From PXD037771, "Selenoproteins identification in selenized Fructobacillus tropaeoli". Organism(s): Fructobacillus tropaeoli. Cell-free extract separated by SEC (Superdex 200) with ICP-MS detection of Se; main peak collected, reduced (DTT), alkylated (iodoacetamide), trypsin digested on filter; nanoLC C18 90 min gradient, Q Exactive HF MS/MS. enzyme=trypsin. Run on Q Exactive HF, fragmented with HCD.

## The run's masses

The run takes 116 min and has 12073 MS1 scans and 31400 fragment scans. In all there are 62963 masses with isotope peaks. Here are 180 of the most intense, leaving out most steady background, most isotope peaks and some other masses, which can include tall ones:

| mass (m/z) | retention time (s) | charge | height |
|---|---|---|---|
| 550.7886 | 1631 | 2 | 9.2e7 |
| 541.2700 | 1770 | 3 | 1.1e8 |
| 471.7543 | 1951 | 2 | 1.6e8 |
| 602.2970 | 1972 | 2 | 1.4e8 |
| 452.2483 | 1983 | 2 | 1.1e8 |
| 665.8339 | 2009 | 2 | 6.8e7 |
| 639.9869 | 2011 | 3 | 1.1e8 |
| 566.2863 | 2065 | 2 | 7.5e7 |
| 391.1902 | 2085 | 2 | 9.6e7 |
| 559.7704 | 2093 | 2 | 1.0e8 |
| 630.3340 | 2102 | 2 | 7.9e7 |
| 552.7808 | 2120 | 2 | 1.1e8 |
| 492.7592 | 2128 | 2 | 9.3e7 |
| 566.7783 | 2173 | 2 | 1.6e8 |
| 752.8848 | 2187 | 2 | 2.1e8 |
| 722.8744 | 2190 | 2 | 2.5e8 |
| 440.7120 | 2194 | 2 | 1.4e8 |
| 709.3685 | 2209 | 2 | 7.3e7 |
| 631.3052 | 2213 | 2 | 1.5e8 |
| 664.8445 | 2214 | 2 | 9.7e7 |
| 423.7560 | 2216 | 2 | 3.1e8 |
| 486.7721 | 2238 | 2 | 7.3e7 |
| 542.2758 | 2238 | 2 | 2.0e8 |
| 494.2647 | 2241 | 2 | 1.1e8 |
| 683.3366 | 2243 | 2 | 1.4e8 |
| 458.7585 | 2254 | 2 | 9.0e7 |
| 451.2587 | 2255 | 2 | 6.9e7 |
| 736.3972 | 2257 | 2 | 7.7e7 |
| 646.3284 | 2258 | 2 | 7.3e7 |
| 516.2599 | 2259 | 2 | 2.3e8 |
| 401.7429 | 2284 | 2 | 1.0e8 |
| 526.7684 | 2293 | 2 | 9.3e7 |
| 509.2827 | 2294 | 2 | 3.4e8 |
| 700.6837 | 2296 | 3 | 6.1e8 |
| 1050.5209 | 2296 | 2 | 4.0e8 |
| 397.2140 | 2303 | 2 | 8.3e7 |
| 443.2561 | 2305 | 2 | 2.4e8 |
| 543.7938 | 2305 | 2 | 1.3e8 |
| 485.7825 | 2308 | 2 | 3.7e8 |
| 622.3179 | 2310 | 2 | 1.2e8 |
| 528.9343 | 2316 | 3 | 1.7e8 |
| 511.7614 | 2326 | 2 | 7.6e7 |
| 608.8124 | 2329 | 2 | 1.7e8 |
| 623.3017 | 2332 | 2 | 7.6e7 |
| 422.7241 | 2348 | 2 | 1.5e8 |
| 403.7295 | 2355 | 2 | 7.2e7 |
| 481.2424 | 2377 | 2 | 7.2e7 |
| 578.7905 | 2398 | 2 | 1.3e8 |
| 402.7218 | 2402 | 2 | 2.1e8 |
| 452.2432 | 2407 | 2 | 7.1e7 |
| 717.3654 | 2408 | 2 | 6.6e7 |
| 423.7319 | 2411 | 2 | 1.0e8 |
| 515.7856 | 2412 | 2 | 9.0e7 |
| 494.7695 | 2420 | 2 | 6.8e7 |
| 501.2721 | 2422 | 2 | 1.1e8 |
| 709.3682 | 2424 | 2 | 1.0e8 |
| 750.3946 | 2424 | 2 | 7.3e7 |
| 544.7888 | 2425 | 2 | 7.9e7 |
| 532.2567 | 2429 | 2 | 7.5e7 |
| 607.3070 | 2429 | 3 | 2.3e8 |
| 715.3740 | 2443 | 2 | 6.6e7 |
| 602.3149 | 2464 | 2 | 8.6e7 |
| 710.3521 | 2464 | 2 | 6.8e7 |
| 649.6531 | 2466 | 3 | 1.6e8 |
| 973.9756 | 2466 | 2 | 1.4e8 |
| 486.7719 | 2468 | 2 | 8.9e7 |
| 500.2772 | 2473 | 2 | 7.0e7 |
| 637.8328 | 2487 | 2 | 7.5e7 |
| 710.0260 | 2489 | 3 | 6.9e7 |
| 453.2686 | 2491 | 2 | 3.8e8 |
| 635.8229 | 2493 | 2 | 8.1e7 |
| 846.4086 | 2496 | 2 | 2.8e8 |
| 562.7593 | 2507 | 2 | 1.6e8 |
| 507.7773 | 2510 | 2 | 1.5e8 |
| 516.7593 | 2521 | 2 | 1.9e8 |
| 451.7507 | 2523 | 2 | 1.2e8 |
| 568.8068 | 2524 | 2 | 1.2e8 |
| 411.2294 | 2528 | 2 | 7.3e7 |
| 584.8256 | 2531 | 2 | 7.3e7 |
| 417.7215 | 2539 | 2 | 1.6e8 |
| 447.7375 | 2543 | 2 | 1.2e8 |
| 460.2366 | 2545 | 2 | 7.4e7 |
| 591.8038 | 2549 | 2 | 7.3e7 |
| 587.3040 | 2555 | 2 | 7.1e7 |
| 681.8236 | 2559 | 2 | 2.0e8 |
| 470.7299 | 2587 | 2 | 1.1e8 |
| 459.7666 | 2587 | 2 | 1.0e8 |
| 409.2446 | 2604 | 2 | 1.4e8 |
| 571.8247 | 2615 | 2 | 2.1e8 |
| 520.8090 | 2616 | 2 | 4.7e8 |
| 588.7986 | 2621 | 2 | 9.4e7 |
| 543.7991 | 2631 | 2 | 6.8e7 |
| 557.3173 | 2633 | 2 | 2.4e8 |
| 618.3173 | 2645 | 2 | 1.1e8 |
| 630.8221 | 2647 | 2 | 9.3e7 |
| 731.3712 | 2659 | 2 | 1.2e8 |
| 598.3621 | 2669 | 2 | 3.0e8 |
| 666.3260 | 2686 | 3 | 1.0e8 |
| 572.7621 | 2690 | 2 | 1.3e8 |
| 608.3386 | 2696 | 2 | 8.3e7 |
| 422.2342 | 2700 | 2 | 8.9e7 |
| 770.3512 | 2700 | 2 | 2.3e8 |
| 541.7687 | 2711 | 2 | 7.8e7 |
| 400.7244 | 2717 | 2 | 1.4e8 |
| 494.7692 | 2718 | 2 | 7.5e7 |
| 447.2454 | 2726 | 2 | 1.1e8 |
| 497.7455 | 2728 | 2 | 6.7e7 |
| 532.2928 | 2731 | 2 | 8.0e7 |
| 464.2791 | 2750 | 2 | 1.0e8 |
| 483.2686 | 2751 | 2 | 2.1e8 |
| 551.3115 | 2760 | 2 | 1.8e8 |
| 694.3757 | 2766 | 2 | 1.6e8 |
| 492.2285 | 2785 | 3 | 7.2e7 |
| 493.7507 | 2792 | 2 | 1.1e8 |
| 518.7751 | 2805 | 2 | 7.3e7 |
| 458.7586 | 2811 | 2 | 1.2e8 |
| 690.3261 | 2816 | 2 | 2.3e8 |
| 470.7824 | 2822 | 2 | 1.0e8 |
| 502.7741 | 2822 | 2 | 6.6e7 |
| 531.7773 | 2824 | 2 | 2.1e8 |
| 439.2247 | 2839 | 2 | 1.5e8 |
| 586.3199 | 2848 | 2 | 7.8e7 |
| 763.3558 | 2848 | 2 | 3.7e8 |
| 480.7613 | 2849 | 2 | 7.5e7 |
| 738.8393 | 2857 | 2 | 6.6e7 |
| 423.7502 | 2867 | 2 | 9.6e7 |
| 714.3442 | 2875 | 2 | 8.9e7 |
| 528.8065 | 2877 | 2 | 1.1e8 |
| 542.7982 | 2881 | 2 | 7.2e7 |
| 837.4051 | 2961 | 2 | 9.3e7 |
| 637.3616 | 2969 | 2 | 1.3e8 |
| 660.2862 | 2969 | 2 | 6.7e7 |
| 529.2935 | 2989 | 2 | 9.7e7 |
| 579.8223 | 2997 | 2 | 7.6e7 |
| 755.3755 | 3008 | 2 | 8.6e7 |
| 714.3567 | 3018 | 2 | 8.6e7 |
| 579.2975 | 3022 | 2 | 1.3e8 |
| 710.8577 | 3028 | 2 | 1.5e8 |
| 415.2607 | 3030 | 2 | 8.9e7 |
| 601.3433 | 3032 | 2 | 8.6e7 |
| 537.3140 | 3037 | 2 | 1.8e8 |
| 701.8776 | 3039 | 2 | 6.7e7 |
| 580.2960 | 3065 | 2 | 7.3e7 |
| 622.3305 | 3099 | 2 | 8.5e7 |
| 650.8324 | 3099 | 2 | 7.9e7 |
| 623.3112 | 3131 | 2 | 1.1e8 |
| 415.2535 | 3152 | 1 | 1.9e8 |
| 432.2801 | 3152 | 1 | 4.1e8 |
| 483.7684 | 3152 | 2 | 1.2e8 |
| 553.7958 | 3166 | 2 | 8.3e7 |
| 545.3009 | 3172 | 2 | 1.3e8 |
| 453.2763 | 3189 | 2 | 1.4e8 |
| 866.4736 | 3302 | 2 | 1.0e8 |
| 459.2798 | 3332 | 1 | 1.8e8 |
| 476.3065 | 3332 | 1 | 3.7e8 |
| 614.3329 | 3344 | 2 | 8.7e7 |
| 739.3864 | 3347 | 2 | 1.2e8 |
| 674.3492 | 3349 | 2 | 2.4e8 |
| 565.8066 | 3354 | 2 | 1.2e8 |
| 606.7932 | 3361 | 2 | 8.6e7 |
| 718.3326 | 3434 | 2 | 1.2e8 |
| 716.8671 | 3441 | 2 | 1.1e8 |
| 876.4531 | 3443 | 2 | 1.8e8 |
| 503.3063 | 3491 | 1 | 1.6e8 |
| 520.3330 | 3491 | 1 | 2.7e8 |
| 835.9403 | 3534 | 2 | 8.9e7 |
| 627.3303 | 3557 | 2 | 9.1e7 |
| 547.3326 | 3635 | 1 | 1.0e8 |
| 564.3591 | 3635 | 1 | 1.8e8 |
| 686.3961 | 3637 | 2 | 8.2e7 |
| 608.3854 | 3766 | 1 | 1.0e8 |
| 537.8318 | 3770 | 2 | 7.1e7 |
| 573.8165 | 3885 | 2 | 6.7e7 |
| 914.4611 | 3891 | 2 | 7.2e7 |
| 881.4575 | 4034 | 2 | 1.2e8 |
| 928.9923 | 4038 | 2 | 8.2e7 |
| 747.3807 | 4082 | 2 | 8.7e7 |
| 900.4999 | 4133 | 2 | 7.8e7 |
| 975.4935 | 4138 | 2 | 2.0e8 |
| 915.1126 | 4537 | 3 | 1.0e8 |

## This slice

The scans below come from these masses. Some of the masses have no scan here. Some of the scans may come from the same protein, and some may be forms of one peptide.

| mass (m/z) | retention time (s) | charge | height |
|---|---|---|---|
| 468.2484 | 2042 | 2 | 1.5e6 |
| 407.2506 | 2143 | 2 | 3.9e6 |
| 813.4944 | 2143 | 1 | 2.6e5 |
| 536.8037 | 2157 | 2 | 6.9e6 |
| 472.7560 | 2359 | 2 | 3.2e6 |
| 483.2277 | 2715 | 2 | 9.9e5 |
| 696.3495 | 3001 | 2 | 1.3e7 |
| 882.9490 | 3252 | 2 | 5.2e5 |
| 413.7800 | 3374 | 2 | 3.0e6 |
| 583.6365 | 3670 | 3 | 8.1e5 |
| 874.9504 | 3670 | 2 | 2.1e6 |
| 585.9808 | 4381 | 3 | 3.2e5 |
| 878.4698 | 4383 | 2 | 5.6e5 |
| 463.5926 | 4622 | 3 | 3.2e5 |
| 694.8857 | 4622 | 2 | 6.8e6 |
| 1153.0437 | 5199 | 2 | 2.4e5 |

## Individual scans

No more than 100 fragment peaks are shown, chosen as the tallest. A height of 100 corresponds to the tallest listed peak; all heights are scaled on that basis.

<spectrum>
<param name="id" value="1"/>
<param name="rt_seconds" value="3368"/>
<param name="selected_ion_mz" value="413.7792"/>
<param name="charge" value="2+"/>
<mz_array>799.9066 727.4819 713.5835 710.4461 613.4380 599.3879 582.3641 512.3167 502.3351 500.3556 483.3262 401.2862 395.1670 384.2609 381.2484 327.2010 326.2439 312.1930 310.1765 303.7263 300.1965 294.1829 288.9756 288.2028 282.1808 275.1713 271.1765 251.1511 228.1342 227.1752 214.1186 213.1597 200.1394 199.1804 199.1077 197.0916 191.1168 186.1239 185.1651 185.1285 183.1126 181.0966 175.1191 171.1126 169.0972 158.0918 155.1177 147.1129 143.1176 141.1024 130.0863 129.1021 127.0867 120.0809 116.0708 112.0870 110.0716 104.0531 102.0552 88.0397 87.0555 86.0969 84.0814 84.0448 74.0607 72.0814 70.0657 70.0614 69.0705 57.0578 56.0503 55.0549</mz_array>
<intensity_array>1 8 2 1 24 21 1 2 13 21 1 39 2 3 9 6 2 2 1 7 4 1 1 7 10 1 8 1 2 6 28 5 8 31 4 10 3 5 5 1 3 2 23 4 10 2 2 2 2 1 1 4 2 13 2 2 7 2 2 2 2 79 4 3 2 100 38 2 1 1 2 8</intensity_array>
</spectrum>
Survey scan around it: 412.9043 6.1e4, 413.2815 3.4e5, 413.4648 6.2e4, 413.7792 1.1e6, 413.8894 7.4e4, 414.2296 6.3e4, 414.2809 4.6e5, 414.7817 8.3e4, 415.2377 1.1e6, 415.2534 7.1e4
Annotation:
  175.1191 y1 +R
  288.2028 y2 +L
  401.2862 y3 +I
  500.3556 y4 +V
  613.4380 y5 +L
  727.4819 y6 +N
  214.1186 b2 +VN
  327.2010 b3 +L
  158.0918 y1-NH3
  271.1765 y2-NH3
  384.2609 y3-NH3
  483.3262 y4-NH3
  197.0916 b2-NH3
  310.1765 b3-NH3
  186.1239 a2
  185.1651 LV-CO internal
  199.1804 IL-CO internal
  200.1394 NL-CO internal
  213.1597 LV internal
  227.1752 IL internal
  228.1342 NL internal
  326.2439 LVI internal
  72.0814 imm. V
  86.0969 imm. L/I
  87.0555 imm. N
  112.0870 imm. R-NH3
Peptide: VNLVILR (confidence 99%)
Source protein: Transcription antitermination protein NusB (nusB, A0A3F3H2E3)

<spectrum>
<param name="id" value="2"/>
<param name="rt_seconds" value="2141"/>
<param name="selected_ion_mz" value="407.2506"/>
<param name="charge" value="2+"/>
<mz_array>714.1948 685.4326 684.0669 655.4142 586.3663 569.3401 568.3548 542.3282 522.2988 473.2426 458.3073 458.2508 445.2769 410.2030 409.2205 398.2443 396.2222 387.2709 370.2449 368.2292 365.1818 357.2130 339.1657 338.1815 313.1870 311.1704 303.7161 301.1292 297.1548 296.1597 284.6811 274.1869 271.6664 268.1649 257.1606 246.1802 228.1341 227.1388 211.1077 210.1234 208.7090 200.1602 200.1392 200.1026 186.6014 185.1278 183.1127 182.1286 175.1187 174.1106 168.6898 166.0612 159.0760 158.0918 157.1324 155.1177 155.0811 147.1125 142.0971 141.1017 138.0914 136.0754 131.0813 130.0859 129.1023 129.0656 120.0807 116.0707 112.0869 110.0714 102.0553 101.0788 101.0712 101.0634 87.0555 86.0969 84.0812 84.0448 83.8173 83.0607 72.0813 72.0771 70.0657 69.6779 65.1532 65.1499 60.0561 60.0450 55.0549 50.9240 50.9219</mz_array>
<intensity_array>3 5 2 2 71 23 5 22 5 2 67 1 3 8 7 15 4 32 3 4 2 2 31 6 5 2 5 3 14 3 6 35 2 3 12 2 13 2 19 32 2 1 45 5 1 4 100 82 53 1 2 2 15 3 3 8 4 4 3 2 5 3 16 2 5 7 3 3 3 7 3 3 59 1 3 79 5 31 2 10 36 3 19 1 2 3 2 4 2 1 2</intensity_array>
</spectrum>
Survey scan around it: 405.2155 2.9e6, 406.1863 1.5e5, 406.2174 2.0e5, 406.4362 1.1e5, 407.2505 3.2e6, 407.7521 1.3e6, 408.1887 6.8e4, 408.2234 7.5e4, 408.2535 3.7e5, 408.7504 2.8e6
Annotation:
  175.1187 y1 +R
  274.1869 y2 +V
  387.2709 y3 +I
  458.3073 y4 +A
  586.3663 y5 +Q
  685.4326 y6 +V
  228.1341 b2 +QV
  158.0918 y1-NH3
  257.1606 y2-NH3
  370.2449 y3-NH3
  569.3401 y5-NH3
  210.1234 b2-H2O
  211.1077 b2-NH3
  338.1815 b3-H2O
  339.1657 b3-NH3
  409.2205 b4-H2O
  410.2030 b4-NH3
  522.2988 b5-H2O
  101.0712 a1
  200.1392 a2
  398.2443 p-H2O(2+)
  157.1324 AI-CO internal
  185.1278 AI internal
  200.1026 QA internal
  313.1870 QAI internal
  72.0813 imm. V
  84.0448 imm. Q-NH3
  86.0969 imm. L/I
  112.0869 imm. R-NH3
Peptide: QVQAIVR (confidence 99%)
Source protein: Ribosomal silencing factor RsfS (rsfS, A0A3F3HBU2)

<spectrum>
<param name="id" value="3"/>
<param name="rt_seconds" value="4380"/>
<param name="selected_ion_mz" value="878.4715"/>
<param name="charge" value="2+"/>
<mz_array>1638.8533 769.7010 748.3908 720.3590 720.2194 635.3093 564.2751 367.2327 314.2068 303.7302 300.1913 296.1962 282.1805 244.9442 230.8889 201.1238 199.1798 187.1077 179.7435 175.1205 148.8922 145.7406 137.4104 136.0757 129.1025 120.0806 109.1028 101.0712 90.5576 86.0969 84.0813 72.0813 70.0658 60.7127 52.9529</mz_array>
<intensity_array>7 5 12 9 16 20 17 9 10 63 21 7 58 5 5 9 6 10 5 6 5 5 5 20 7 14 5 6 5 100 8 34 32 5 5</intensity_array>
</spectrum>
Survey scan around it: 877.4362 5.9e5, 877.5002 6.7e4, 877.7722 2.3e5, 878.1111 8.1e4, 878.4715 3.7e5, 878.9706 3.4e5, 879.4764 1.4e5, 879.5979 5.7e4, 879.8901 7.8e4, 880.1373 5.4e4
Annotation:
  175.1205 y1 +R
  564.2751 y6
  635.3093 y7 +A
  748.3908 y8 +I
  187.1077 b2 +VS
  300.1913 b3 +L
  720.3590 y14-NH3(2+)
  1638.8533 y16-H2O
  282.1805 b3-H2O
  201.1238 SL internal
  296.1962 SLL-H2O internal
  314.2068 SLL internal
  72.0813 imm. V
  86.0969 imm. L/I
  120.0806 imm. F
  136.0757 imm. Y
Peptide: VSLLADYFVIASAGSSR (confidence 90%)
Source protein: Ribosomal silencing factor RsfS (rsfS, A0A3F3HBU2)

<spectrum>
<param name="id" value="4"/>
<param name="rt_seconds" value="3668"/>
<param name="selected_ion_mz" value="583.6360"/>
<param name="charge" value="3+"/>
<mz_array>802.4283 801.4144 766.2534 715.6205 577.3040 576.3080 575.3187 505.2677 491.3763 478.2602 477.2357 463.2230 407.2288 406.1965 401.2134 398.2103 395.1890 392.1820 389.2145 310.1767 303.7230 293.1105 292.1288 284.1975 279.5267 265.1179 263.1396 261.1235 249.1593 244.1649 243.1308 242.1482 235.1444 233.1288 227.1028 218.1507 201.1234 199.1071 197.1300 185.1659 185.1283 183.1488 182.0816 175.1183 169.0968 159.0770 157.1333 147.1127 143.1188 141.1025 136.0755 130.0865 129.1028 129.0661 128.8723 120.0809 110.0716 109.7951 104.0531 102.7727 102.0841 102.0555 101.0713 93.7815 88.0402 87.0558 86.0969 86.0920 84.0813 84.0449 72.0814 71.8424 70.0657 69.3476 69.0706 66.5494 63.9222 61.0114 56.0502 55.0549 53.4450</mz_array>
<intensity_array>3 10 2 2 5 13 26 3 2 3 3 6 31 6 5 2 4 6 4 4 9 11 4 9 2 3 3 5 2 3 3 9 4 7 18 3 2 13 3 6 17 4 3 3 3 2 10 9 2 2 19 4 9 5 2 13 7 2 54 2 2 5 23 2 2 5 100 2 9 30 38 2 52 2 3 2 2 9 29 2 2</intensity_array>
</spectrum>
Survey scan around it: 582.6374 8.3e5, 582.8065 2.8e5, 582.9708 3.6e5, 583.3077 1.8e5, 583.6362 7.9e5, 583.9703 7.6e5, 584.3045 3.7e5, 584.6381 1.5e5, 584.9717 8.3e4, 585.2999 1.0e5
Annotation:
  147.1127 y1 +K
  310.1767 y2 +Y
  407.2288 y3 +P
  575.3187 y5 +PA
  801.4144 y7 +PE
  401.2134 y7(2+)
  185.1283 b2 +IA
  284.1975 b3 +V
  576.3080 b5 +YE
  129.1028 y1-H2O
  130.0865 y1-NH3
  157.1333 a2
  141.1025 PA-CO internal
  169.0968 PA internal
  199.1071 PE-CO internal
  227.1028 PE internal
  233.1288 PY-CO internal
  235.1444 VY-CO internal
  242.1482 LQ internal
  261.1235 PY internal
  263.1396 VY internal
  265.1179 YE-CO internal
  293.1105 YE internal
  392.1820 VYE internal
  406.1965 YEL internal
  505.2677 VYEL internal
  70.0657 imm. P
  72.0814 imm. V
  84.0449 imm. E-H2O
  84.0813 imm. K-NH3
  86.0969 imm. L/I
  101.0713 imm. Q
  102.0555 imm. E
  104.0531 imm. M
  136.0755 imm. Y
Peptide: IAVYELQMPEPAPYK (confidence 99%)
Source protein: Transcription antitermination protein NusB (nusB, A0A3F3H2E3)

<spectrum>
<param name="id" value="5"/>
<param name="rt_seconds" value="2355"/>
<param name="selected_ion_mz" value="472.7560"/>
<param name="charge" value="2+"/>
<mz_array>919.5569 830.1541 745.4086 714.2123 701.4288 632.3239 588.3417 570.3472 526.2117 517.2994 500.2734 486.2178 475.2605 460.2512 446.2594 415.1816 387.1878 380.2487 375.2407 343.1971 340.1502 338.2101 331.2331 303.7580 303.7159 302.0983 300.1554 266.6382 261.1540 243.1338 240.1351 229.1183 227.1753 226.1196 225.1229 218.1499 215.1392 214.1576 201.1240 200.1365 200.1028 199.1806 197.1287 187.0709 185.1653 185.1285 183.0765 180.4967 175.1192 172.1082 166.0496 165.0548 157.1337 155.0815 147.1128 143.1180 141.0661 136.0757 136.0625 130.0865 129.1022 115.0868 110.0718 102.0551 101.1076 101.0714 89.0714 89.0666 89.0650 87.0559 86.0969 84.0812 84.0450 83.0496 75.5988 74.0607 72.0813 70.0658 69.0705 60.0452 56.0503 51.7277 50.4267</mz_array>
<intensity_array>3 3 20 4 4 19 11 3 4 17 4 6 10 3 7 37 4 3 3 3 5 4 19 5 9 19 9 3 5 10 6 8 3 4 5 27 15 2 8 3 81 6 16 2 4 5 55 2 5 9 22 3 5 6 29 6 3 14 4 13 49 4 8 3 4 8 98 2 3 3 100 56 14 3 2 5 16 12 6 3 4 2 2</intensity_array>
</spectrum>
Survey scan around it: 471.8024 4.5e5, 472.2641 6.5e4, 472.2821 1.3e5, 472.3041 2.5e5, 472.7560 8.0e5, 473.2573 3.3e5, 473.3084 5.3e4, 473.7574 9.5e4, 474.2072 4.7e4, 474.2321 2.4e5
Annotation:
  147.1128 y1 +K
  218.1499 y2 +A
  331.2331 y3 +I
  446.2594 y4 +D
  517.2994 y5 +A
  632.3239 y6 +D
  745.4086 y7 +L
  200.1028 b2 +AQ
  129.1022 y1-H2O
  130.0865 y1-NH3
  201.1240 y2-NH3
  500.2734 y5-NH3
  183.0765 b2-NH3
  172.1082 a2
  300.1554 LDA internal
  302.0983 DAD internal
  415.1816 LDAD internal
  84.0450 imm. Q-NH3
  84.0812 imm. K-NH3
  86.0969 imm. L/I
  101.0714 imm. Q
  101.1076 imm. K
Peptide: AQLDADIAK (confidence 99%)
Source protein: Transcription antitermination protein NusB (nusB, A0A3F3H2E3)

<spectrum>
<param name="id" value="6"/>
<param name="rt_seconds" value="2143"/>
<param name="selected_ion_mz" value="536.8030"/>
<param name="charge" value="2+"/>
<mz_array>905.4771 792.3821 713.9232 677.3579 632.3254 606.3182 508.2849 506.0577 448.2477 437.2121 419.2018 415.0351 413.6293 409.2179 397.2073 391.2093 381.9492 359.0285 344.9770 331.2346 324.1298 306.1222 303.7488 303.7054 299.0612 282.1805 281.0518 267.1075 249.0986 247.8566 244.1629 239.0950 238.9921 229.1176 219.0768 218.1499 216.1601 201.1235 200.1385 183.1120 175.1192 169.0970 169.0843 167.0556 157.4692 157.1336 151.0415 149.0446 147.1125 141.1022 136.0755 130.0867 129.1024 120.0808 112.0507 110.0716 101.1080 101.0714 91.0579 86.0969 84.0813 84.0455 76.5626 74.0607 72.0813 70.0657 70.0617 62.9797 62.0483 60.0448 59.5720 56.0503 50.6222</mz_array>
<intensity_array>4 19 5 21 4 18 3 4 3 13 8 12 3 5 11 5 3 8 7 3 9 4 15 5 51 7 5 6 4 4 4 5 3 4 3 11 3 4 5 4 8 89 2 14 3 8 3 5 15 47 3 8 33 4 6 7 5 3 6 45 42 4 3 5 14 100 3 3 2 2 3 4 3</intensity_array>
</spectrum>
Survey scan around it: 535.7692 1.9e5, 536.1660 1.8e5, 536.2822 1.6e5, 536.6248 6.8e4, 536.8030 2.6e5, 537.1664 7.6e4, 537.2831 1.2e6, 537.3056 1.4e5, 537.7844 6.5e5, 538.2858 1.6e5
Against scan 5, the neutral mass is about 128.09 Da heavier. The peaks in common include scan 5's y1, y2, y3 and y6.
Annotation:
  147.1125 y1 +K
  218.1499 y2 +A
  331.2346 y3 +I
  632.3254 y6 +DAD
  200.1385 b2 +KA
  129.1024 y1-H2O
  130.0867 y1-NH3
  201.1235 y2-NH3
  183.1120 b2-NH3
  101.1080 a1
  84.0455 imm. Q-NH3
  84.0813 imm. K-NH3
  86.0969 imm. L/I
  101.0714 imm. Q
Peptide: KAQLDADIAK (confidence 65%)
Source protein: Transcription antitermination protein NusB (nusB, A0A3F3H2E3), if the peptide is right

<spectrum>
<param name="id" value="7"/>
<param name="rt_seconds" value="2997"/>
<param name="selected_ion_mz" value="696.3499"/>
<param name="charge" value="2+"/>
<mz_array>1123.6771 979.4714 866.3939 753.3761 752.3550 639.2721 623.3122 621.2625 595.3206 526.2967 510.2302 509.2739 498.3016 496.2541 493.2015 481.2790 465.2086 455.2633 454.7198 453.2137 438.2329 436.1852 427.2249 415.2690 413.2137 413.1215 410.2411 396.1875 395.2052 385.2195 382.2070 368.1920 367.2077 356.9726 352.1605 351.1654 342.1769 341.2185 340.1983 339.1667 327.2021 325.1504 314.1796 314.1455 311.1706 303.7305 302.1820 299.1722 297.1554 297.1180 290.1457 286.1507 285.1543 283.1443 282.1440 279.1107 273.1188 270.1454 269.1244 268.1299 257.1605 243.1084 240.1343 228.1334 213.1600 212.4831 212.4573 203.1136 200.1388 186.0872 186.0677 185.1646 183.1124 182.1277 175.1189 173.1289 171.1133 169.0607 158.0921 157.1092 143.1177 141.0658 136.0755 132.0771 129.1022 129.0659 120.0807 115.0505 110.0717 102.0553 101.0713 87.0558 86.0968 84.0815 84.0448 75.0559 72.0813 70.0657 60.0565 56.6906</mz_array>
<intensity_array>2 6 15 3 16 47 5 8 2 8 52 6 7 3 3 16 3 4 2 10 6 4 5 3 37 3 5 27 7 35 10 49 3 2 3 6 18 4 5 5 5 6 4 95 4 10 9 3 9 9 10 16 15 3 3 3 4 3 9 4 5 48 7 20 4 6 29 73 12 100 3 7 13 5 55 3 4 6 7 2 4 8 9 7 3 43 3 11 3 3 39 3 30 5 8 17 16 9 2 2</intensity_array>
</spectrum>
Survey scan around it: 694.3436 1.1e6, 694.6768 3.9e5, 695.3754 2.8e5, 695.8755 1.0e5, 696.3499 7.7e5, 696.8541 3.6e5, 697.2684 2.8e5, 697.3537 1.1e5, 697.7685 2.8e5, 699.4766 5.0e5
Annotation:
  175.1189 y1 +R
  290.1457 y2 +D
  453.2137 y3 +Y
  510.2302 y4 +G
  639.2721 y5 +E
  752.3550 y6 +I
  866.3939 y7 +N
  129.0659 b2 +AG
  186.0872 b3 +G
  314.1455 b4 +Q
  413.2137 b5 +V
  526.2967 b6 +L
  157.1092 y1-H2O
  273.1188 y2-NH3
  436.1852 y3-NH3
  493.2015 y4-NH3
  621.2625 y5-H2O
  297.1180 b4-NH3
  395.2052 b5-H2O
  396.1875 b5-NH3
  509.2739 b6-NH3
  623.3122 b7-NH3
  101.0713 a2
  158.0921 a3
  286.1507 a4
  385.2195 a5
  498.3016 a6
  115.0505 GG internal
  185.1646 VL-CO internal
  200.1388 QV-CO internal
  213.1600 VL internal
  228.1334 QV internal
  243.1084 GGQ internal
  285.1543 GQV internal
  327.2021 VLN internal
  341.2185 QVL internal
  342.1769 GGQV internal
  455.2633 QVLN internal
  72.0813 imm. V
  84.0448 imm. E-H2O
  86.0968 imm. L/I
  87.0558 imm. N
  102.0553 imm. E
  136.0755 imm. Y
Peptide: AGGQVLNIEGYDR (confidence 99%)
Source protein: Ribosomal silencing factor RsfS (rsfS, A0A3F3HBU2)

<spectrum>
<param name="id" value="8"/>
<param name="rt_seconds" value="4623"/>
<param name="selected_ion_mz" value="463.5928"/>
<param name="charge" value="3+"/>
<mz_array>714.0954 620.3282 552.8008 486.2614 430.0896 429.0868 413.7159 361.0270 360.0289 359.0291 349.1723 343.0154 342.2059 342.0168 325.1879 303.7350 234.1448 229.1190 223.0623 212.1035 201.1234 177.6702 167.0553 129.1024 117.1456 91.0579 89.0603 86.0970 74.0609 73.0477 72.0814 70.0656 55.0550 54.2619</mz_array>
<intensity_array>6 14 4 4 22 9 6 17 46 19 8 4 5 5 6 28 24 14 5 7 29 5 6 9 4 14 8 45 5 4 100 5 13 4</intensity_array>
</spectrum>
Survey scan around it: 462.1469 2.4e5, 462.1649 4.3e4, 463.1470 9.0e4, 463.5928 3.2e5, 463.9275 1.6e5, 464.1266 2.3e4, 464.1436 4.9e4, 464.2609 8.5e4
Annotation:
  74.0609 y1(2+) +K
  234.1448 y2 +S
  349.1723 y3 +D
  620.3282 y6 +SAI
  229.1190 b2 +DL
  342.2059 b3 +L
  129.1024 y1-H2O
  201.1234 a2
  72.0814 imm. V
  86.0970 imm. L/I
Peptide: DLLQTVVSAIDSK (confidence 99%)
Source protein: Ribosomal silencing factor RsfS (rsfS, A0A3F3HBU2)

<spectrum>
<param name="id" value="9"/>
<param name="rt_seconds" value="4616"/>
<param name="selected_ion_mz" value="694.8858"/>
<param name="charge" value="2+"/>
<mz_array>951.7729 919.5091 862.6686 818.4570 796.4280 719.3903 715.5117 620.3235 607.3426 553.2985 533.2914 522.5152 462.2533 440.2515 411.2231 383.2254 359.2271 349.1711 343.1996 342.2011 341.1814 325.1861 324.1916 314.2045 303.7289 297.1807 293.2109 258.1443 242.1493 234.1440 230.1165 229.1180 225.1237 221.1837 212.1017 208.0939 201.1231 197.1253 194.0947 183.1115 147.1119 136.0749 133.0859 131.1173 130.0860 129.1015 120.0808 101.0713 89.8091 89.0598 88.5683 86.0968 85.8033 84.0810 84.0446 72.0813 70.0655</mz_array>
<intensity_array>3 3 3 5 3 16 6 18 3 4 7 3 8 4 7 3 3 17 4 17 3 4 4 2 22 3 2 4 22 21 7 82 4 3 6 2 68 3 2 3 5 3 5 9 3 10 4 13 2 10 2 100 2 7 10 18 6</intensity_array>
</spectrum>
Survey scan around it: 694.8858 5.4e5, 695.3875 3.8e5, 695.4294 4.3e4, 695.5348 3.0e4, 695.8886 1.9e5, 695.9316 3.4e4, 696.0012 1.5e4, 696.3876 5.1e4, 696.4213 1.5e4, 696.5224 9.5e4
The same neutral mass as scan 8, at another charge and at about the same time. Shared peaks include that scan's b2, b3, y2, y3 and y6.
Annotation:
  147.1119 y1 +K
  234.1440 y2 +S
  349.1711 y3 +D
  462.2533 y4 +I
  533.2914 y5 +A
  620.3235 y6 +S
  719.3903 y7 +V
  818.4570 y8 +V
  919.5091 y9 +T
  229.1180 b2 +DL
  342.2011 b3 +L
  129.1015 y1-H2O
  130.0860 y1-NH3
  324.1916 b3-H2O
  553.2985 b5-H2O
  201.1231 a2
  314.2045 a3
  242.1493 LQ internal
  258.1443 VSA internal
  72.0813 imm. V
  84.0446 imm. Q-NH3
  84.0810 imm. K-NH3
  86.0968 imm. L/I
  101.0713 imm. Q
Peptide: DLLQTVVSAIDSK (confidence 99%)
Source protein: Ribosomal silencing factor RsfS (rsfS, A0A3F3HBU2)

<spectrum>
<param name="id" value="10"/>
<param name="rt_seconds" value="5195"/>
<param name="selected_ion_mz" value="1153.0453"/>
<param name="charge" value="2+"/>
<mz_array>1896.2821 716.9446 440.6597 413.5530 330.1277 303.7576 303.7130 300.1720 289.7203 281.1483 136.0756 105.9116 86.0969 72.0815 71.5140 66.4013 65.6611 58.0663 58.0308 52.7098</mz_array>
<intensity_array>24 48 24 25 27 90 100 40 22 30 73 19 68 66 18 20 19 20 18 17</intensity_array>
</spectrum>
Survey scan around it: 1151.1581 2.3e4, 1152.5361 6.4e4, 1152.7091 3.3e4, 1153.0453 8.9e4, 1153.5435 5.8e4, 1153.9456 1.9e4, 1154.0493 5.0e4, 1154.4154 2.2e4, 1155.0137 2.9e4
Annotation:
  281.1483 y2 +VY
  300.1720 b2 +LW
  330.1277 AEE internal
  72.0815 imm. V
  86.0969 imm. L/I
  136.0756 imm. Y
Peptide: LWFDAENVDLTNYLAEEVY as its M+1 isotope (confidence 60%)
Source protein: Ribosomal silencing factor RsfS (rsfS, A0A3F3HBU2), if the peptide is right

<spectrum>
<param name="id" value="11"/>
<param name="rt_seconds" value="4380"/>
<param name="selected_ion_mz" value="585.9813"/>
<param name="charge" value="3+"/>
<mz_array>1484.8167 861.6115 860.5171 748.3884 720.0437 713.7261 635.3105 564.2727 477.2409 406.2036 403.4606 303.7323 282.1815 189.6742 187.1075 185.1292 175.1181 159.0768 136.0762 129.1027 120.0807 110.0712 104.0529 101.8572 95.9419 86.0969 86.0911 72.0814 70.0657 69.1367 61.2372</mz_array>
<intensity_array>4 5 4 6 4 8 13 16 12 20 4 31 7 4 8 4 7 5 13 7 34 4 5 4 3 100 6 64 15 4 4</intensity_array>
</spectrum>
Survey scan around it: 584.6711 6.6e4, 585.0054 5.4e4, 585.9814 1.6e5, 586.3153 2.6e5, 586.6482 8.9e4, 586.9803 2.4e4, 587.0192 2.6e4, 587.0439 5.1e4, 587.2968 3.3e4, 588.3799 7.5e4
The same neutral mass as scan 3, in a different charge state and at about the same time. The peaks in common include that scan's b2, y1, y6, y7 and y8.
Annotation:
  175.1181 y1 +R
  406.2036 y4 +GSS
  477.2409 y5 +A
  564.2727 y6 +S
  635.3105 y7 +A
  748.3884 y8 +I
  187.1075 b2 +VS
  282.1815 b3-H2O
  159.0768 AS internal
  185.1292 LA internal
  72.0814 imm. V
  86.0969 imm. L/I
  120.0807 imm. F
  136.0762 imm. Y
Peptide: VSLLADYFVIASAGSSR (confidence 90%)
Source protein: Ribosomal silencing factor RsfS (rsfS, A0A3F3HBU2)

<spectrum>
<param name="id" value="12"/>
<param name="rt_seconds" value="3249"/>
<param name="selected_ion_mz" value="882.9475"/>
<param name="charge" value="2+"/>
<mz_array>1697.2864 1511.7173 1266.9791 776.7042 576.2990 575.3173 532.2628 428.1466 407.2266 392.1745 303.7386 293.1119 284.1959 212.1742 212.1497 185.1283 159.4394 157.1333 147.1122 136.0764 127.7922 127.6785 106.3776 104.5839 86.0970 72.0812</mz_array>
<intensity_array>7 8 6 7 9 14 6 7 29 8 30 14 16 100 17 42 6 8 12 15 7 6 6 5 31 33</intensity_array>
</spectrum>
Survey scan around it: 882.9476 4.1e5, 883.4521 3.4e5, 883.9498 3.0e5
Compared with scan 4, this peptide measures about 15.99 Da heavier. Shared peaks include that scan's b2, b3, b5, y1, y3 and y5.
Annotation:
  147.1122 y1 +K
  407.2266 y3 +PY
  575.3173 y5 +PA
  185.1283 b2 +IA
  284.1959 b3 +V
  576.2990 b5 +YE
  157.1333 a2
  293.1119 YE internal
  72.0812 imm. V
  86.0970 imm. L/I
  136.0764 imm. Y
Peptide: IAVYELQM(ox)PEPAPYK (confidence 90%)
Source protein: Transcription antitermination protein NusB (nusB, A0A3F3H2E3)

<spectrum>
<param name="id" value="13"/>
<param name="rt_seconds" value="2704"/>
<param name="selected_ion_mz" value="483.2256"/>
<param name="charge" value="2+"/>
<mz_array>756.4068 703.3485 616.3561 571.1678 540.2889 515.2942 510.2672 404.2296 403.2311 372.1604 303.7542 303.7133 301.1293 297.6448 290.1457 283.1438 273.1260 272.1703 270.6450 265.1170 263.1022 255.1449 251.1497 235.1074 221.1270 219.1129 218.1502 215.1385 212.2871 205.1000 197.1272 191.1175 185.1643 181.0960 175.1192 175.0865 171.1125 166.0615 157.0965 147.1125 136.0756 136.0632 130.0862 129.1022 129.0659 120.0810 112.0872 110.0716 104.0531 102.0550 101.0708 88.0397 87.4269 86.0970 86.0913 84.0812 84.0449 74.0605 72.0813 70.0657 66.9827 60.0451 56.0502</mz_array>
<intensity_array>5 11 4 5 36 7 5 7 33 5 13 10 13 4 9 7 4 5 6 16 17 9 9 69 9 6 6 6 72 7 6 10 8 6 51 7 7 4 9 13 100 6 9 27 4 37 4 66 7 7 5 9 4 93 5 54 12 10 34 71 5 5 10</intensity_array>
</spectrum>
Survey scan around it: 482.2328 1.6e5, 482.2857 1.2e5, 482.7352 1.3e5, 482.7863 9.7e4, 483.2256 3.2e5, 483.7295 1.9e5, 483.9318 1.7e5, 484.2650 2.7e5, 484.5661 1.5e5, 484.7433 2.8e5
Annotation:
  175.1192 y1 +R
  290.1457 y2 +D
  403.2311 y3 +L
  540.2889 y4 +H
  270.6450 y4(2+)
  703.3485 y5 +Y
  263.1022 b2 +DF
  88.0397 a1
  235.1074 a2
  251.1497 HL internal
  301.1293 YH internal
  86.0970 imm. L/I
  110.0716 imm. H
  112.0872 imm. R-NH3
  120.0810 imm. F
  136.0756 imm. Y
Peptide: DFYHLDR (confidence 70%)
Source protein: Ribosomal silencing factor RsfS (rsfS, A0A3F3HBU2), if the peptide is right

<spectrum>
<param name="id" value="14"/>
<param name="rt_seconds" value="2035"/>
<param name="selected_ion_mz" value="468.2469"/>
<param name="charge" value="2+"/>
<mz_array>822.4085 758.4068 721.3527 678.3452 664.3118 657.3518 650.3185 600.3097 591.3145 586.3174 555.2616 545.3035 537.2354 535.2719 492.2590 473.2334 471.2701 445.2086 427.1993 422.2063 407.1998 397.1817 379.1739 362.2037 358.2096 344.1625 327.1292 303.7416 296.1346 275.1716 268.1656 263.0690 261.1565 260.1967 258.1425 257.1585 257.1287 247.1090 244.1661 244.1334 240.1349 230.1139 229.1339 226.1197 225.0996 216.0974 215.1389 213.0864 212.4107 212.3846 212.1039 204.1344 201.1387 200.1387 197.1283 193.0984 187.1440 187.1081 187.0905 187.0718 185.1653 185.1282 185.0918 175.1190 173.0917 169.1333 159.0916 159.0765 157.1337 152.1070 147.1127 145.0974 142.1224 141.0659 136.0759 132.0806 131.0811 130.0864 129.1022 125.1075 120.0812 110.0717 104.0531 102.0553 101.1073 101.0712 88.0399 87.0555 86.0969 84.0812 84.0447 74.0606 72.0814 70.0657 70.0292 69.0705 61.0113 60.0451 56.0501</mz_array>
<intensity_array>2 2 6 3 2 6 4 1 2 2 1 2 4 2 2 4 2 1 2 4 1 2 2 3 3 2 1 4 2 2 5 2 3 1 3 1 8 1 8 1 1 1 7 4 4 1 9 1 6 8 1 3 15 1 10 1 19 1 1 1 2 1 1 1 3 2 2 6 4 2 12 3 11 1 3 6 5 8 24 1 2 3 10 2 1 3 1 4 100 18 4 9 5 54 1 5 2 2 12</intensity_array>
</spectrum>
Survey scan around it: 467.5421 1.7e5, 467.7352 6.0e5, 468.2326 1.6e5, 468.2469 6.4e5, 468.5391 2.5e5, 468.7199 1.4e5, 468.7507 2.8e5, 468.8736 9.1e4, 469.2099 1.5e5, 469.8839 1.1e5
Annotation:
  147.1127 y1 +K
  275.1716 y2 +Q
  422.2063 y3 +M(ox)
  537.2354 y4 +D
  650.3185 y5 +L
  721.3527 y6 +A
  822.4085 y7 +T
  215.1389 b2 +IT
  129.1022 y1-H2O
  130.0864 y1-NH3
  257.1585 y2-H2O
  258.1425 y2-NH3
  358.2096 y3-CH4SO
  473.2334 y4-CH4SO
  586.3174 y5-CH4SO
  657.3518 y6-CH4SO
  758.4068 y7-CH4SO
  197.1283 b2-H2O
  268.1656 b3-H2O
  187.1440 a2
  74.0606 imm. T
  84.0447 imm. Q-NH3
  84.0812 imm. K-NH3
  86.0969 imm. L/I
  88.0399 imm. D
  101.0712 imm. Q
  101.1073 imm. K
  104.0531 imm. M
Peptide: ITALDM(ox)QK (confidence 99%)
Source protein: Ribosomal silencing factor RsfS (rsfS, A0A3F3HBU2)

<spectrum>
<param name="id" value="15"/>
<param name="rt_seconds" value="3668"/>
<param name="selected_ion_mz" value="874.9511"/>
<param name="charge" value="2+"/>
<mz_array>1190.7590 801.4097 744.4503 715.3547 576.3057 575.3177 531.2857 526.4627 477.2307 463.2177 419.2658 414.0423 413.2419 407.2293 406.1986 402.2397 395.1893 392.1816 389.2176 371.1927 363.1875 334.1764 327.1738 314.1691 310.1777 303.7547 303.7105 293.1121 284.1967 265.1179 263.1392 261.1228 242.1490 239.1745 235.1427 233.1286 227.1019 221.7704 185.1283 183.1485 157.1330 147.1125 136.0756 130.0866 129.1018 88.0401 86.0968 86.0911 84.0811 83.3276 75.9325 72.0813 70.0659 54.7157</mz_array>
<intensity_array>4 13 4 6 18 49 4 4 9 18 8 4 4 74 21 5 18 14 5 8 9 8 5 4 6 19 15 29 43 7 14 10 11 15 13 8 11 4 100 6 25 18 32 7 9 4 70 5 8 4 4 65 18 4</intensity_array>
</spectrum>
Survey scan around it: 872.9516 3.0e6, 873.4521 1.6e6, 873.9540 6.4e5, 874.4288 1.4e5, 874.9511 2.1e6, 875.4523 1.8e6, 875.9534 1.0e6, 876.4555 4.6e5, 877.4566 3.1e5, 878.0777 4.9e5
The same neutral mass as scan 4, in a different charge state and at about the same time. The peaks in common include scan 4's b2, b3, b5, y1, y2, y3, y5 and y7.
Annotation:
  147.1125 y1 +K
  310.1777 y2 +Y
  407.2293 y3 +P
  575.3177 y5 +PA
  801.4097 y7 +PE
  185.1283 b2 +IA
  284.1967 b3 +V
  576.3057 b5 +YE
  129.1018 y1-H2O
  130.0866 y1-NH3
  389.2176 y3-H2O
  157.1330 a2
  227.1019 PE internal
  233.1286 PY-CO internal
  235.1427 VY-CO internal
  242.1490 LQ internal
  261.1228 PY internal
  263.1392 VY internal
  265.1179 YE-CO internal
  293.1121 YE internal
  334.1764 AVY internal
  371.1927 ELQ internal
  392.1816 VYE internal
  395.1893 PEPA internal
  406.1986 YEL internal
  463.2177 AVYE internal
  70.0659 imm. P
  72.0813 imm. V
  84.0811 imm. K-NH3
  86.0968 imm. L/I
  136.0756 imm. Y
Peptide: IAVYELQMPEPAPYK (confidence 99%)
Source protein: Transcription antitermination protein NusB (nusB, A0A3F3H2E3)

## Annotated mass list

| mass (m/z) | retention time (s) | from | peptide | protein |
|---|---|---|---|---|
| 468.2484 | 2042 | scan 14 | ITALDM(ox)QK | rsfS |
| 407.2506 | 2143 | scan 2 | QVQAIVR | rsfS |
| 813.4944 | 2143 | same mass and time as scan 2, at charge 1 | QVQAIVR | rsfS |
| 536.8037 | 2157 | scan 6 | KAQLDADIAK (uncertain) | nusB, if the peptide is right |
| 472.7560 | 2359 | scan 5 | AQLDADIAK | nusB |
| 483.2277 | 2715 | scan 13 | DFYHLDR (uncertain) | rsfS, if the peptide is right |
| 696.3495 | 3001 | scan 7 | AGGQVLNIEGYDR | rsfS |
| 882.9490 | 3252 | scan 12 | IAVYELQM(ox)PEPAPYK | nusB |
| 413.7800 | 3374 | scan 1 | VNLVILR | nusB |
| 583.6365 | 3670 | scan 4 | IAVYELQMPEPAPYK | nusB |
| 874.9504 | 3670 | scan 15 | IAVYELQMPEPAPYK | nusB |
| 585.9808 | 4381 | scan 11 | VSLLADYFVIASAGSSR | rsfS |
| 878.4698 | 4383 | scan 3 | VSLLADYFVIASAGSSR | rsfS |
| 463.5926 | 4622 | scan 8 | DLLQTVVSAIDSK | rsfS |
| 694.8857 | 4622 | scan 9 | DLLQTVVSAIDSK | rsfS |
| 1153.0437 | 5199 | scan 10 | LWFDAENVDLTNYLAEEVY as its M+1 isotope (uncertain) | rsfS, if the peptide is right |

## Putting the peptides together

- Scans 1, 4, 5, 12 and 15: 3 peptides of Transcription antitermination protein NusB (nusB, A0A3F3H2E3). These scans cover residues 59-67 and 81-102 of its 137 residues. Scan 6 may belong here too.
- Scans 2, 3, 7, 8, 9, 11 and 14: 5 peptides of Ribosomal silencing factor RsfS (rsfS, A0A3F3HBU2). These scans cover residues 8-20, 25-56 and 65-77 of its 124 residues. Scans 10 and 13 may belong here too.